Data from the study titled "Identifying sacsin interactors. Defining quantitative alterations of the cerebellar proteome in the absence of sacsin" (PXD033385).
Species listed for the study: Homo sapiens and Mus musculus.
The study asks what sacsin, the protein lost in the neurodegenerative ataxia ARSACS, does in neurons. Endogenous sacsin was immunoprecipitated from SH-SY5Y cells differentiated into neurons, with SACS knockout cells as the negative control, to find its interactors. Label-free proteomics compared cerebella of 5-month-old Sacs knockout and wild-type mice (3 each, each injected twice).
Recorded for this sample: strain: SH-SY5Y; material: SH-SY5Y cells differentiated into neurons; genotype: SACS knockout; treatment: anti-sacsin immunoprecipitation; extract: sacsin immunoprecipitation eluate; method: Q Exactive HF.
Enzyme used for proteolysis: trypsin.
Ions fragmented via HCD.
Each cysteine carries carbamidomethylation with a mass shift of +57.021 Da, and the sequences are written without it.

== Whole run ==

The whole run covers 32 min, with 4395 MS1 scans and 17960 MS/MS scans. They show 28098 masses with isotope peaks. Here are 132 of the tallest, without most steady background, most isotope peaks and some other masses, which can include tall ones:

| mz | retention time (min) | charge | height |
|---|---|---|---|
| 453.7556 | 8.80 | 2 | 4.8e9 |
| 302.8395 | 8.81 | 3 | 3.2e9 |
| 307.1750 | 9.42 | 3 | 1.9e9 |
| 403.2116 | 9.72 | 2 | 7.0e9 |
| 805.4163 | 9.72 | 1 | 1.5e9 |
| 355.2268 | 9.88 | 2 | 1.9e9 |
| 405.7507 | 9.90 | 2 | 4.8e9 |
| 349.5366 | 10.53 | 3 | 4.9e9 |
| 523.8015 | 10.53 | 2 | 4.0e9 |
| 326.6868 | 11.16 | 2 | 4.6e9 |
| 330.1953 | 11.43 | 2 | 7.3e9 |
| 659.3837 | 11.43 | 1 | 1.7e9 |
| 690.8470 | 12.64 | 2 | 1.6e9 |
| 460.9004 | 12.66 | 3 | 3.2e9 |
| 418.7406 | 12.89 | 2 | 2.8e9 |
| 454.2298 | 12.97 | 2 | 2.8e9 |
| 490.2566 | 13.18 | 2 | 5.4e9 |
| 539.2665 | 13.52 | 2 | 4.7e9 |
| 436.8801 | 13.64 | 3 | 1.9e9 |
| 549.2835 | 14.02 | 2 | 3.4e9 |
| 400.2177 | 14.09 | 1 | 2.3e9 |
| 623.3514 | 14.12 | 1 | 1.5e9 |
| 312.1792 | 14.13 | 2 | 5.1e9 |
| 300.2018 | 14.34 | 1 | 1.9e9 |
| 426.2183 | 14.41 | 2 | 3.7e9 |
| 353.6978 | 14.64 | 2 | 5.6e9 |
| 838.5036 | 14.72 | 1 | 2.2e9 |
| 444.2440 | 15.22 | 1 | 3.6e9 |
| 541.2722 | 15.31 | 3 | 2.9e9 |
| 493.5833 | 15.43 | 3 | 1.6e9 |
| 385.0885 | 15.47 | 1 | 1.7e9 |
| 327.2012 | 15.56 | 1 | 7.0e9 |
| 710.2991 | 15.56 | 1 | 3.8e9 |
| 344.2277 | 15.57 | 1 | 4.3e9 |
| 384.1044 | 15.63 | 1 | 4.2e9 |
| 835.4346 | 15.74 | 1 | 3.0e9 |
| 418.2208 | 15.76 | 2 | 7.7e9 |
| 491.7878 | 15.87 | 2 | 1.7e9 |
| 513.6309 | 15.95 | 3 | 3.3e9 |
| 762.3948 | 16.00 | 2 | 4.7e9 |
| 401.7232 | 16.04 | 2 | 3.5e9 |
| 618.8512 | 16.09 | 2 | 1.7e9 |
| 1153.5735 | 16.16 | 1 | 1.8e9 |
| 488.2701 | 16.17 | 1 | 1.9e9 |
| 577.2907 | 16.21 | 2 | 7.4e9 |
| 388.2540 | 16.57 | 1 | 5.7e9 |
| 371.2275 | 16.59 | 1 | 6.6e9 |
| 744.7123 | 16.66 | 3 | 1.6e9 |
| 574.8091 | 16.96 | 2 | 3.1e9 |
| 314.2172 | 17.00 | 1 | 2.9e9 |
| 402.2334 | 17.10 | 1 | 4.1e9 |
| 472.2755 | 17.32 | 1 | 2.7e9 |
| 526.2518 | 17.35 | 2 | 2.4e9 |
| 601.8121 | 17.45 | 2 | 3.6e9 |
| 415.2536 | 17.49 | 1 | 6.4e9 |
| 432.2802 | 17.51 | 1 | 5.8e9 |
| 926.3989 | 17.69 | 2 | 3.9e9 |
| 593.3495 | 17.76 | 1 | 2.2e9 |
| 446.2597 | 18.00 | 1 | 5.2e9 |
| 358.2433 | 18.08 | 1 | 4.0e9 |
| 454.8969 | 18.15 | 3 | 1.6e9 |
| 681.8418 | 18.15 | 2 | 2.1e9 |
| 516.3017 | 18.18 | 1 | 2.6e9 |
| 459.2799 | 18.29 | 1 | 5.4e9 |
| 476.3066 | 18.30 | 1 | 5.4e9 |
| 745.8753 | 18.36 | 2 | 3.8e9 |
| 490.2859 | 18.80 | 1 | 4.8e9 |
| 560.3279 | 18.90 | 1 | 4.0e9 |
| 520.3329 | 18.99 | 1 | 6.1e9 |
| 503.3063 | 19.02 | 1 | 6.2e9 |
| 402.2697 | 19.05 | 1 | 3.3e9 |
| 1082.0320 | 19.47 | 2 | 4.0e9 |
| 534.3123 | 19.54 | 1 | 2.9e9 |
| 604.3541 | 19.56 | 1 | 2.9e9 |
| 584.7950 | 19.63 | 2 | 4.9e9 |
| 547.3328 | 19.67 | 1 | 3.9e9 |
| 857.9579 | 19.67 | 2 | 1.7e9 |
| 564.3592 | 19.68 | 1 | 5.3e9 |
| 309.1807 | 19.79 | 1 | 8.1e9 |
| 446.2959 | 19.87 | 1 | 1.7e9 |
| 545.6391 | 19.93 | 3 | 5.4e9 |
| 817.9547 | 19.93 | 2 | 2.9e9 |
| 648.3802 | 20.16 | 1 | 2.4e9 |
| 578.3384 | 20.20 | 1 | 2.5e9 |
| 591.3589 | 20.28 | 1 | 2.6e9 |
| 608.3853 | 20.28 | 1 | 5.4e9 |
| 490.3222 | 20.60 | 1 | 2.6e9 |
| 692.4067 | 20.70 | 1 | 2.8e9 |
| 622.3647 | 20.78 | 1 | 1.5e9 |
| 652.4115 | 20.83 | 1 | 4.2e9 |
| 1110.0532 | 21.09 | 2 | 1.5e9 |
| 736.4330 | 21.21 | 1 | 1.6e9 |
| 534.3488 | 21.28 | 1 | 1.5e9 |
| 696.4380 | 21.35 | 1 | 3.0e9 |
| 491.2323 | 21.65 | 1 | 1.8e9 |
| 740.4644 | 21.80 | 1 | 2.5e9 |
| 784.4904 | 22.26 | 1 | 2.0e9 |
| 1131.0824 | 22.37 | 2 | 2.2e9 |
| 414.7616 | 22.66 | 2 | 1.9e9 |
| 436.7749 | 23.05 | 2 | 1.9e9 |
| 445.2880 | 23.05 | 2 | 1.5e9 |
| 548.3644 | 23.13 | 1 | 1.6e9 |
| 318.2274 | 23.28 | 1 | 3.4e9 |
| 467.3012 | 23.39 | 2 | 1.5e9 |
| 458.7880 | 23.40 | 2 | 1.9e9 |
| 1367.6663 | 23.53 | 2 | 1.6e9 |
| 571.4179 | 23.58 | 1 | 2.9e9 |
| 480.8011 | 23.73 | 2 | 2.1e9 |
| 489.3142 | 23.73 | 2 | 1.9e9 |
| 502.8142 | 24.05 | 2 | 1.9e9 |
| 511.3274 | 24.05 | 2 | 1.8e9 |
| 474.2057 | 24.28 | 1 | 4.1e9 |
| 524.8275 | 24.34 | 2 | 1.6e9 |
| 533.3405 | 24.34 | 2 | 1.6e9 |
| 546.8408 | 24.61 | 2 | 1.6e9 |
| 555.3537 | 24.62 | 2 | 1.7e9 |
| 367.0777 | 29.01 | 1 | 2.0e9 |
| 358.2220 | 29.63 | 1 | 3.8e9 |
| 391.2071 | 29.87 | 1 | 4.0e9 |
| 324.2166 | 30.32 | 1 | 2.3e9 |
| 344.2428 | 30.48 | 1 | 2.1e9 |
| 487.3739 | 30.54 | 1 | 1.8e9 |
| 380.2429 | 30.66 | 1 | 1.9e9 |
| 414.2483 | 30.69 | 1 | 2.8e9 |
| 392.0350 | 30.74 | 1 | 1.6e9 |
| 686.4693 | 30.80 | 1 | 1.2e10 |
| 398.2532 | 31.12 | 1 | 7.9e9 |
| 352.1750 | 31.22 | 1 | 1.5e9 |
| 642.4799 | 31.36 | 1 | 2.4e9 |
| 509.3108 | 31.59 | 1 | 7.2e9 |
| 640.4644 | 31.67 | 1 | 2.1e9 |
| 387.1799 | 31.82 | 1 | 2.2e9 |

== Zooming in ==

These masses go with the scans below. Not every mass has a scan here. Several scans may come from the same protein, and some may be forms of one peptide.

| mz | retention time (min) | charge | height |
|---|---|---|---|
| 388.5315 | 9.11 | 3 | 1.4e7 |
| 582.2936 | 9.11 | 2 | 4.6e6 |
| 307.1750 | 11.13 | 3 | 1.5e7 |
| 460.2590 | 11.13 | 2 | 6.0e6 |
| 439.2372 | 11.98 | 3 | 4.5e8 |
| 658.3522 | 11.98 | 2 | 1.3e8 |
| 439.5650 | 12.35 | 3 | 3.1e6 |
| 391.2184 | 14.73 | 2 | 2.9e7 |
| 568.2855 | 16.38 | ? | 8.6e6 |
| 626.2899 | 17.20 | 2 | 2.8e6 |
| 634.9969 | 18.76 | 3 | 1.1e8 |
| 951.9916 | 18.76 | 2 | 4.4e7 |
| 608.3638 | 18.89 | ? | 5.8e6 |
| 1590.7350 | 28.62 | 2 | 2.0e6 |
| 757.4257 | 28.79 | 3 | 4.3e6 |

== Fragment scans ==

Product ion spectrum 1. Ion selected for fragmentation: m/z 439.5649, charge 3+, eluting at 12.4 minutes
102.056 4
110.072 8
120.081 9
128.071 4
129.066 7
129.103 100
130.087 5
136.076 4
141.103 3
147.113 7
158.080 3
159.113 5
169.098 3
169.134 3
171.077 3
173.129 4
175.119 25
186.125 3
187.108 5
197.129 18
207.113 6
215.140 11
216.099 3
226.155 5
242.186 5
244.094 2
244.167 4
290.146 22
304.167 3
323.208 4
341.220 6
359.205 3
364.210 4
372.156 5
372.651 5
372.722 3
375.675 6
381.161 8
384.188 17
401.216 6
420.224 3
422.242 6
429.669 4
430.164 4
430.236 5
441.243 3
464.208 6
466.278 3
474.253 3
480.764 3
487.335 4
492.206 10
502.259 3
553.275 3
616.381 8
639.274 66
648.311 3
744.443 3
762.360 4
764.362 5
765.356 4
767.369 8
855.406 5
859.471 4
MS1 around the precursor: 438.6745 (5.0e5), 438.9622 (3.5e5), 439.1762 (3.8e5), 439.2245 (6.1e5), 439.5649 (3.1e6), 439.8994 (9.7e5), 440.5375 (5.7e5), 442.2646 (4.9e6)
Possible identities:
- EINTN(+0.98)QEALKR | 75%
Protein: V-type proton ATPase 116 kDa subunit a 1 (ATP6V0A1, Q93050), if the peptide is right
Ion assignments: 175.119 [y1+]; 487.335 [y4+]; 244.167 [y4++]; 616.381 [y5+]; 744.443 [y6+]; 372.722 [y6++]; 859.471 [y7+]; 430.236 [y7++]; 480.764 [y8++]; 364.210 [y6-NH3++]; 102.056 [a1+]; 215.140 [a2+]

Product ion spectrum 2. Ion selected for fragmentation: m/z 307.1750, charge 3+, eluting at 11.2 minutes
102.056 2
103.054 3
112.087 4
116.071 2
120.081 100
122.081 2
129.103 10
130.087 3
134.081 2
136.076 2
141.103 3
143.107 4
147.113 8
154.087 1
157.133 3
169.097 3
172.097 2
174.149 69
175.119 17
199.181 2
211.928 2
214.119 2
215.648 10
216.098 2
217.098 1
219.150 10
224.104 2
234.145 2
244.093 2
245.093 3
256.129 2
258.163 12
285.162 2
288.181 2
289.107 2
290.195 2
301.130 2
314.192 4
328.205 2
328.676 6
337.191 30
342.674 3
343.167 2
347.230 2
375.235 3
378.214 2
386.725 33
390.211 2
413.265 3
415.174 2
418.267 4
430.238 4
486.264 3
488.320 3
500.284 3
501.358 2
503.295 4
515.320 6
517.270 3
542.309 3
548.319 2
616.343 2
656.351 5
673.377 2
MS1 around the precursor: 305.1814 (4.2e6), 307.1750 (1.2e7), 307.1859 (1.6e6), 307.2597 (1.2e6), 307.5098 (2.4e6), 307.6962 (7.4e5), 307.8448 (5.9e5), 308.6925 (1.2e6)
Possible identities:
- FVNEVRR | 95%
Protein: V-type proton ATPase 116 kDa subunit a 1 (ATP6V0A1, Q93050) (or a close relative)
Ion assignments: 175.119 [y1+]; 215.648 [y3++]; 673.377 [y5+]; 337.191 [y5++]; 386.725 [y6++]; 314.192 [y2-NH3+]; 413.265 [y3-NH3+]; 542.309 [y4-NH3+]; 656.351 [y5-NH3+]; 328.676 [y5-NH3++]; 378.214 [y6-NH3++]; 219.150 [a2+]; 214.119 [int(VN)]; 216.098 [int(NE-CO)]; 244.093 [int(NE)]; 102.056 [immonium E]; 112.087 [immonium R-NH3]; 120.081 [immonium F]

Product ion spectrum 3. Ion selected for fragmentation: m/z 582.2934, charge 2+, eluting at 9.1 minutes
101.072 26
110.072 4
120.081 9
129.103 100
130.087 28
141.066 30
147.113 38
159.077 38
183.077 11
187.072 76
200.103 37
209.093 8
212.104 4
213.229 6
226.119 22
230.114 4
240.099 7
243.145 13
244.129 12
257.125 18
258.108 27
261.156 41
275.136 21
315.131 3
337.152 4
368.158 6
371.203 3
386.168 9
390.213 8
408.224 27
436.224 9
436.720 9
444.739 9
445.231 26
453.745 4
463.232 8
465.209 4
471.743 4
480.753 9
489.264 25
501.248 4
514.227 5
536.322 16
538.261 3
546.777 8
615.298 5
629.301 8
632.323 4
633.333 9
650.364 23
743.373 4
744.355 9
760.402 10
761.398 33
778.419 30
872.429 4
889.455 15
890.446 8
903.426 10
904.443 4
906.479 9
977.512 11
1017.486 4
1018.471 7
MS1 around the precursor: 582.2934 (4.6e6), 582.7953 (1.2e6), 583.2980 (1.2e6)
Possible identities:
- ADAQQNKFNK | 99%
Protein: Immunoglobulin G-binding protein A (spa, P38507, Staphylococcus aureus), a common contaminant
Ion assignments: 147.113 [y1+]; 261.156 [y2+]; 408.224 [y3+]; 536.322 [y4+]; 650.364 [y5+]; 778.419 [y6+]; 906.479 [y7+]; 453.745 [y7++]; 977.512 [y8+]; 489.264 [y8++]; 546.777 [y9++]; 187.072 [b2+]; 258.108 [b3+]; 386.168 [b4+]; 514.227 [b5+]; 903.426 [b8+]; 1017.486 [b9+]; 129.103 [y1-H2O+]; 130.087 [y1-NH3+]; 243.145 [y2-H2O+]; 244.129 [y2-NH3+]; 390.213 [y3-H2O+]; 633.333 [y5-NH3+]; 761.398 [y6-NH3+]; 889.455 [y7-NH3+]; 445.231 [y7-NH3++]; 480.753 [y8-NH3++]; 538.261 [y9-NH3++]; 240.099 [b3-H2O+]; 368.158 [b4-H2O+]; 159.077 [a2+]; 230.114 [a3+]; 200.103 [int(AQ)]; 257.125 [int(QQ)]; 315.131 [int(DAQ)]; 371.203 [int(QNK)]; 101.072 [immonium Q]; 120.081 [immonium F]

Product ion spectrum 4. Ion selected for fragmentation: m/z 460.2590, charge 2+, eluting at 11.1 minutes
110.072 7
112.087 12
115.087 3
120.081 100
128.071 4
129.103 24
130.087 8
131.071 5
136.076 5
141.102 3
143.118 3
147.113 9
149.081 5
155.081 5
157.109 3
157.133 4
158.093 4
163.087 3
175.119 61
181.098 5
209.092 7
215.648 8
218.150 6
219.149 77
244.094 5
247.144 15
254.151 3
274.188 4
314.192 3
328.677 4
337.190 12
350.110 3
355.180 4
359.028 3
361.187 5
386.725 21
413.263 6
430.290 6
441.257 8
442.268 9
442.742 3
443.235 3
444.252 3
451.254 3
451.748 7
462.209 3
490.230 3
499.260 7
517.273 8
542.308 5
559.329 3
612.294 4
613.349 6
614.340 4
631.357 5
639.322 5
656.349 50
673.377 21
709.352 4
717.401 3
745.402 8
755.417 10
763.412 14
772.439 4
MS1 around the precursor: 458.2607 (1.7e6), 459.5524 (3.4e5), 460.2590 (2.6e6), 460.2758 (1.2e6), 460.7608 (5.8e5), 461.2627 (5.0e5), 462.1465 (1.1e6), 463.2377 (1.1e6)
The same neutral mass as scan 2, at another charge and at about the same time. The peaks in common include that scan's y1+, y5+, y5++ and y6++.
Possible identities:
- FVNEVRR | 98%
Protein: V-type proton ATPase 116 kDa subunit a 1 (ATP6V0A1, Q93050) (or a close relative)
Ion assignments: 175.119 [y1+]; 430.290 [y3+]; 559.329 [y4+]; 673.377 [y5+]; 337.190 [y5++]; 772.439 [y6+]; 386.725 [y6++]; 247.144 [b2+]; 361.187 [b3+]; 490.230 [b4+]; 745.402 [b6+]; 157.109 [y1-H2O+]; 158.093 [y1-NH3+]; 314.192 [y2-NH3+]; 413.263 [y3-NH3+]; 542.308 [y4-NH3+]; 656.349 [y5-NH3+]; 328.677 [y5-NH3++]; 755.417 [y6-NH3+]; 219.149 [a2+]; 717.401 [a6+]; 451.254 [precursor-H2O++]; 451.748 [precursor-NH3++]; 244.094 [int(NE)]; 499.260 [int(NEVR)]; 112.087 [immonium R-NH3]; 120.081 [immonium F]

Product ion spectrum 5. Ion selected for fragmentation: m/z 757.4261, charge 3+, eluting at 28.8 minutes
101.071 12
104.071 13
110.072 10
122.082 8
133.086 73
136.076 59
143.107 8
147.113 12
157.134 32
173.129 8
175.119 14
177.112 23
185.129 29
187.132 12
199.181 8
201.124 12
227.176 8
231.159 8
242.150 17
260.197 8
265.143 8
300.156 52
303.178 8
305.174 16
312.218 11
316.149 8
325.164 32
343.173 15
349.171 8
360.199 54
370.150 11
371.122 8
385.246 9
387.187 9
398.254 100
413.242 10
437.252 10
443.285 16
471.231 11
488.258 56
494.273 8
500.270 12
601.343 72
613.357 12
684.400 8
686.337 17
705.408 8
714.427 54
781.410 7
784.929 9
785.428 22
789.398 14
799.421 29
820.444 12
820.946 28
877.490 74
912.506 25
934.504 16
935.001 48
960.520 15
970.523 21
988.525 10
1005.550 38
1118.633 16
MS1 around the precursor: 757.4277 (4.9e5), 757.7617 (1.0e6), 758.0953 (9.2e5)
Possible identities: no confident match

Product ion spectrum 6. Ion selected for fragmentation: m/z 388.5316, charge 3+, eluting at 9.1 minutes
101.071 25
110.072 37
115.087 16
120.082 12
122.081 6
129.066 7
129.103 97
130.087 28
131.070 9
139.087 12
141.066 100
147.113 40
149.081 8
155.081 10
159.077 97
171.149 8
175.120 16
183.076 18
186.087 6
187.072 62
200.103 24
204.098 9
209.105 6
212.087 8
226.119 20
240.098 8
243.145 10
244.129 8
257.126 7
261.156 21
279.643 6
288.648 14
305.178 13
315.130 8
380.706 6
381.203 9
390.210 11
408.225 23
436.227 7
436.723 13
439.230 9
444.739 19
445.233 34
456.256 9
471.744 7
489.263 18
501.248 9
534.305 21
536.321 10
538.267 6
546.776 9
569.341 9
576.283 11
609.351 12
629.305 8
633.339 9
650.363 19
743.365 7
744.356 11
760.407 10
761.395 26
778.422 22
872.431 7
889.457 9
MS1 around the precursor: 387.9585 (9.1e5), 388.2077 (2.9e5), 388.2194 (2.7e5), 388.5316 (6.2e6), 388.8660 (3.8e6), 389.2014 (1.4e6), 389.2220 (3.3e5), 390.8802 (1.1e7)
Same neutral mass as scan 3, in a different charge state and at about the same time. Shared peaks include scan 3's y1+, y2+, y3+, y4+, y5+, y6+, y8++ and y9++.
Possible identities:
- ADAQQNKFNK | 99%
Protein: Immunoglobulin G-binding protein A (spa, P38507, Staphylococcus aureus), a common contaminant
Ion assignments: 147.113 [y1+]; 261.156 [y2+]; 408.225 [y3+]; 536.321 [y4+]; 650.363 [y5+]; 778.422 [y6+]; 489.263 [y8++]; 546.776 [y9++]; 187.072 [b2+]; 129.103 [y1-H2O+]; 130.087 [y1-NH3+]; 243.145 [y2-H2O+]; 244.129 [y2-NH3+]; 633.339 [y5-NH3+]; 761.395 [y6-NH3+]; 381.203 [y6-NH3++]; 889.457 [y7-NH3+]; 445.233 [y7-NH3++]; 538.267 [y9-NH3++]; 240.098 [b3-H2O+]; 159.077 [a2+]; 200.103 [int(AQ)]; 257.126 [int(QQ)]; 315.130 [int(DAQ)]; 101.071 [immonium Q]; 120.082 [immonium F]

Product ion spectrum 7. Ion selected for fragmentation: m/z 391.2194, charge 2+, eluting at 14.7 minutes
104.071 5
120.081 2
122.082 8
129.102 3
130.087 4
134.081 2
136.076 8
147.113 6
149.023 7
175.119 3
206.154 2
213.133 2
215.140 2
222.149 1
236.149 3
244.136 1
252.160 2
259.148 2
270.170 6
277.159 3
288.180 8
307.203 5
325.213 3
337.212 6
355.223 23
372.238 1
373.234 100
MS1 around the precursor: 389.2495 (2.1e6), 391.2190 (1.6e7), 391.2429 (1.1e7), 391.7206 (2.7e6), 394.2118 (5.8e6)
Possible identities: unidentified

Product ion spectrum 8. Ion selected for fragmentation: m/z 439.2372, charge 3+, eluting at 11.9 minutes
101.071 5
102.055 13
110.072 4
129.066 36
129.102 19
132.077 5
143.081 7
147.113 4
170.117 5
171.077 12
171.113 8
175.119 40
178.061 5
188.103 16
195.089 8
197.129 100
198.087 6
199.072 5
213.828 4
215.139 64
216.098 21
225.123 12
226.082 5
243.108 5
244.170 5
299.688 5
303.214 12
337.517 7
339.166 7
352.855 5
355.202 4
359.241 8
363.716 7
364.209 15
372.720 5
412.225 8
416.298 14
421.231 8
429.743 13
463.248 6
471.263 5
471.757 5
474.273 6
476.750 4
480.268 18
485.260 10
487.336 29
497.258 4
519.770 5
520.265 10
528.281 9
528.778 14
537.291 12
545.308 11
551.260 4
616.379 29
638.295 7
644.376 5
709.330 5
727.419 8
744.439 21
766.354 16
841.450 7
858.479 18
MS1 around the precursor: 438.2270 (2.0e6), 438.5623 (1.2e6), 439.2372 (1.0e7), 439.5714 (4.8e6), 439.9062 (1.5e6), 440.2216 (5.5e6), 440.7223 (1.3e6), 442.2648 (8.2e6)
Possible identities:
- EINTNQEALKR | 99%
Protein: V-type proton ATPase 116 kDa subunit a 1 (ATP6V0A1, Q93050)
Ion assignments: 175.119 [y1+]; 303.214 [y2+]; 416.298 [y3+]; 487.336 [y4+]; 244.170 [y4++]; 616.379 [y5+]; 744.439 [y6+]; 372.720 [y6++]; 858.479 [y7+]; 429.743 [y7++]; 480.268 [y8++]; 537.291 [y9++]; 299.688 [y5-H2O++]; 363.716 [y6-H2O++]; 364.209 [y6-NH3++]; 841.450 [y7-NH3+]; 421.231 [y7-NH3++]; 471.263 [y8-H2O++]; 471.757 [y8-NH3++]; 528.281 [y9-H2O++]; 528.778 [y9-NH3++]; 225.123 [b2-H2O+]; 339.166 [b3-H2O+]; 102.055 [a1+]; 215.139 [a2+]; 188.103 [int(NT-CO)]; 198.087 [int(NT-H2O)]; 216.098 [int(NT)]; 243.108 [int(NQ)]; 101.071 [immonium Q]

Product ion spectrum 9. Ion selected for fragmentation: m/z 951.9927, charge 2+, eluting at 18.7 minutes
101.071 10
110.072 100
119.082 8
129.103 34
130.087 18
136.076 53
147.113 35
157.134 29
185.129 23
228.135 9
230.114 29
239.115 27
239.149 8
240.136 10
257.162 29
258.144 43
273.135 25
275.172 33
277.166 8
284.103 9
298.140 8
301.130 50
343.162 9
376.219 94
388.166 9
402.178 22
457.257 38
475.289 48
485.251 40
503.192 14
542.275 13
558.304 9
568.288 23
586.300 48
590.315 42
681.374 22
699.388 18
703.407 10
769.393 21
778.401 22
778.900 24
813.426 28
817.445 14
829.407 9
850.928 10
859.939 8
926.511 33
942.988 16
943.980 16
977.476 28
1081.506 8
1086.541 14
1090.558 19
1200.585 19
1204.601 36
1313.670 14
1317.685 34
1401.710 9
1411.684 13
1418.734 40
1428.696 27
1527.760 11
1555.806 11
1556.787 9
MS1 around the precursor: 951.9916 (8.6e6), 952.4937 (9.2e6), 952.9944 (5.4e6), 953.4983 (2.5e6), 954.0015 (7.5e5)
Possible identities:
- AIYHTLNLCNIDVTQK | 99%
Protein: V-type proton ATPase 116 kDa subunit a 1 (ATP6V0A1, Q93050)
Ion assignments: 147.113 [y1+]; 275.172 [y2+]; 376.219 [y3+]; 475.289 [y4+]; 590.315 [y5+]; 703.407 [y6+]; 817.445 [y7+]; 977.476 [y8+]; 1090.558 [y9+]; 1204.601 [y10+]; 1317.685 [y11+]; 1418.734 [y12+]; 1555.806 [y13+]; 778.401 [y13++]; 859.939 [y14++]; 185.129 [b2+]; 485.251 [b4+]; 586.300 [b5+]; 699.388 [b6+]; 813.426 [b7+]; 926.511 [b8+]; 1086.541 [b9+]; 1200.585 [b10+]; 1313.670 [b11+]; 1428.696 [b12+]; 1527.760 [b13+]; 129.103 [y1-H2O+]; 130.087 [y1-NH3+]; 257.162 [y2-H2O+]; 258.144 [y2-NH3+]; 1401.710 [y12-NH3+]; 769.393 [y13-H2O++]; 850.928 [y14-H2O++]; 568.288 [b5-H2O+]; 681.374 [b6-H2O+]; 157.134 [a2+]; 457.257 [a4+]; 558.304 [a5+]; 942.988 [precursor-H2O++]; 228.135 [int(LN)]; 230.114 [int(TQ)]; 239.115 [int(HT)]; 273.135 [int(YH-CO)]; 301.130 [int(YH)]; 343.162 [int(NID)]; 388.166 [int(NLC)]; 402.178 [int(YHT)]; 503.192 [int(CNID)]; 101.071 [immonium Q]; 110.072 [immonium H]; 136.076 [immonium Y]; 778.900 [y13++ M+1]

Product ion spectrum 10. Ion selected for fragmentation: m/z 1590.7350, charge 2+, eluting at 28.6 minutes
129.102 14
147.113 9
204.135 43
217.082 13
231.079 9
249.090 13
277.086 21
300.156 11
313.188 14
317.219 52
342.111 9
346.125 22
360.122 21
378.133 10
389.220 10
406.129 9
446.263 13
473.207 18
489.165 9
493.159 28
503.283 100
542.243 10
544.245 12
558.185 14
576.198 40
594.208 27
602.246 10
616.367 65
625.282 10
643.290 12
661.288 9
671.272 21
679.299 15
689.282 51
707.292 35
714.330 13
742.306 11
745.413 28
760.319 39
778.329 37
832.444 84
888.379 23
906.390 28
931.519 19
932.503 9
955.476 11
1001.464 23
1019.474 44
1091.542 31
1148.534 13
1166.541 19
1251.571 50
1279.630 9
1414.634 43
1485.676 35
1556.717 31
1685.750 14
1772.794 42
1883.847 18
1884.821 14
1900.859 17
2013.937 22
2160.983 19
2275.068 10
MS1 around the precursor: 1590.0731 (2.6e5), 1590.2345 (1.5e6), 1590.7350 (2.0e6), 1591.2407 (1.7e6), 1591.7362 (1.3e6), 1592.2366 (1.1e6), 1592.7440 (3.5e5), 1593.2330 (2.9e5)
Possible identities:
- SEEM(+15.99)TLAQLFLQSEAAYCCVSELGELGK via the M+1 peak | 99%
Protein: V-type proton ATPase 116 kDa subunit a 1 (ATP6V0A1, Q93050)
Ion assignments: 147.113 [y1+]; 204.135 [y2+]; 317.219 [y3+]; 446.263 [y4+]; 503.283 [y5+]; 616.367 [y6+]; 745.413 [y7+]; 832.444 [y8+]; 931.519 [y9+]; 1091.542 [y10+]; 1251.571 [y11+]; 1414.634 [y12+]; 1485.676 [y13+]; 1556.717 [y14+]; 1685.750 [y15+]; 1772.794 [y16+]; 1900.859 [y17+]; 2013.937 [y18+]; 2160.983 [y19+]; 217.082 [b2+]; 346.125 [b3+]; 493.159 [b4+]; 594.208 [b5+]; 707.292 [b6+]; 778.329 [b7+]; 906.390 [b8+]; 1019.474 [b9+]; 1166.541 [b10+]; 1279.630 [b11+]; 129.102 [y1-H2O+]; 576.198 [b5-H2O+]; 643.290 [b6-CH4SO+]; 689.282 [b6-H2O+]; 714.330 [b7-CH4SO+]; 760.319 [b7-H2O+]; 888.379 [b8-H2O+]; 955.476 [b9-CH4SO+]; 1001.464 [b9-H2O+]; 1148.534 [b10-H2O+]; 679.299 [a6+]; 231.079 [int(M(+15.99)T-H2O)]; 249.090 [int(M(+15.99)T)]; 277.086 [int(EM(+15.99))]; 300.156 [int(ELG)]; 313.188 [int(LAQ)]; 360.122 [int(EM(+15.99)T-H2O)]; 378.133 [int(EM(+15.99)T)]; 389.220 [int(QLF)]; 406.129 [int(EEM(+15.99))]

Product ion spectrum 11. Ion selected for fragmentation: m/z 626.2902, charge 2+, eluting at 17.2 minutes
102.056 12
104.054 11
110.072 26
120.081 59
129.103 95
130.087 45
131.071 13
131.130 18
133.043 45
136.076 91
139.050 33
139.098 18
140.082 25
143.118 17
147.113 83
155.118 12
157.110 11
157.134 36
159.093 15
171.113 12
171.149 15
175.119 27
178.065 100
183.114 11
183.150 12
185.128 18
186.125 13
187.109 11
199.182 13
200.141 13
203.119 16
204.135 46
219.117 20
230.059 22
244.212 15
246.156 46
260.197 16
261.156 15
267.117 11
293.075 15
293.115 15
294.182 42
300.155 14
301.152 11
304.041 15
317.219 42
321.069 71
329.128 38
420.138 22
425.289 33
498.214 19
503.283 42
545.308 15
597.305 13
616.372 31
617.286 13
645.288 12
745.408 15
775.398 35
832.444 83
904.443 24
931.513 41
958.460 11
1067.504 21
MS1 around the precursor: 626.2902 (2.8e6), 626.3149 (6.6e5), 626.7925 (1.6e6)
Possible identities:
- CCVSELGELGK | 99%
Protein: V-type proton ATPase 116 kDa subunit a 1 (ATP6V0A1, Q93050)
Ion assignments: 147.113 [y1+]; 204.135 [y2+]; 317.219 [y3+]; 503.283 [y5+]; 616.372 [y6+]; 745.408 [y7+]; 832.444 [y8+]; 931.513 [y9+]; 321.069 [b2+]; 420.138 [b3+]; 129.103 [y1-H2O+]; 130.087 [y1-NH3+]; 186.125 [y2-H2O+]; 187.109 [y2-NH3+]; 133.043 [a1+]; 293.075 [a2+]; 617.286 [precursor-H2O++]; 300.155 [int(ELG)]; 102.056 [immonium E]

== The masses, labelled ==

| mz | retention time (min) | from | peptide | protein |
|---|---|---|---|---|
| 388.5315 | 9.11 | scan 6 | ADAQQNKFNK | spa of Staphylococcus aureus, a contaminant |
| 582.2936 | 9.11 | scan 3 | ADAQQNKFNK | spa of Staphylococcus aureus, a contaminant |
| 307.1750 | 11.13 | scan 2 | FVNEVRR | ATP6V0A1 (or a close relative) |
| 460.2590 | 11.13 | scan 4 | FVNEVRR | ATP6V0A1 (or a close relative) |
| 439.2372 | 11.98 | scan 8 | EINTNQEALKR | ATP6V0A1 |
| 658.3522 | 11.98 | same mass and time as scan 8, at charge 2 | EINTNQEALKR | ATP6V0A1 |
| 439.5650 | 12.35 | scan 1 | EINTN(+0.98)QEALKR (uncertain) | ATP6V0A1, if the peptide is right |
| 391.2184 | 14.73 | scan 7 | unknown | - |
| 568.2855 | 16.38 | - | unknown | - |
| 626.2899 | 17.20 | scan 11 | CCVSELGELGK | ATP6V0A1 |
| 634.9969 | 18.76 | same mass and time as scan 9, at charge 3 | AIYHTLNLCNIDVTQK | ATP6V0A1 |
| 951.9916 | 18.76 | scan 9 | AIYHTLNLCNIDVTQK | ATP6V0A1 |
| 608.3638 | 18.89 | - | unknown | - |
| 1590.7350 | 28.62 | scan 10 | SEEM(+15.99)TLAQLFLQSEAAYCCVSELGELGK via the M+1 peak | ATP6V0A1 |
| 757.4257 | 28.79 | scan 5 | unknown | - |

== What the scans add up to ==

- Scans 2, 4, 8, 9, 10 and 11: 5 peptides of V-type proton ATPase 116 kDa subunit a 1 (ATP6V0A1, Q93050). These scans cover residues 7-34, 51-57, 110-120 and 302-317 of its 837 residues. 1 of the peptides could also come from a close relative. Scan 1 may belong here too.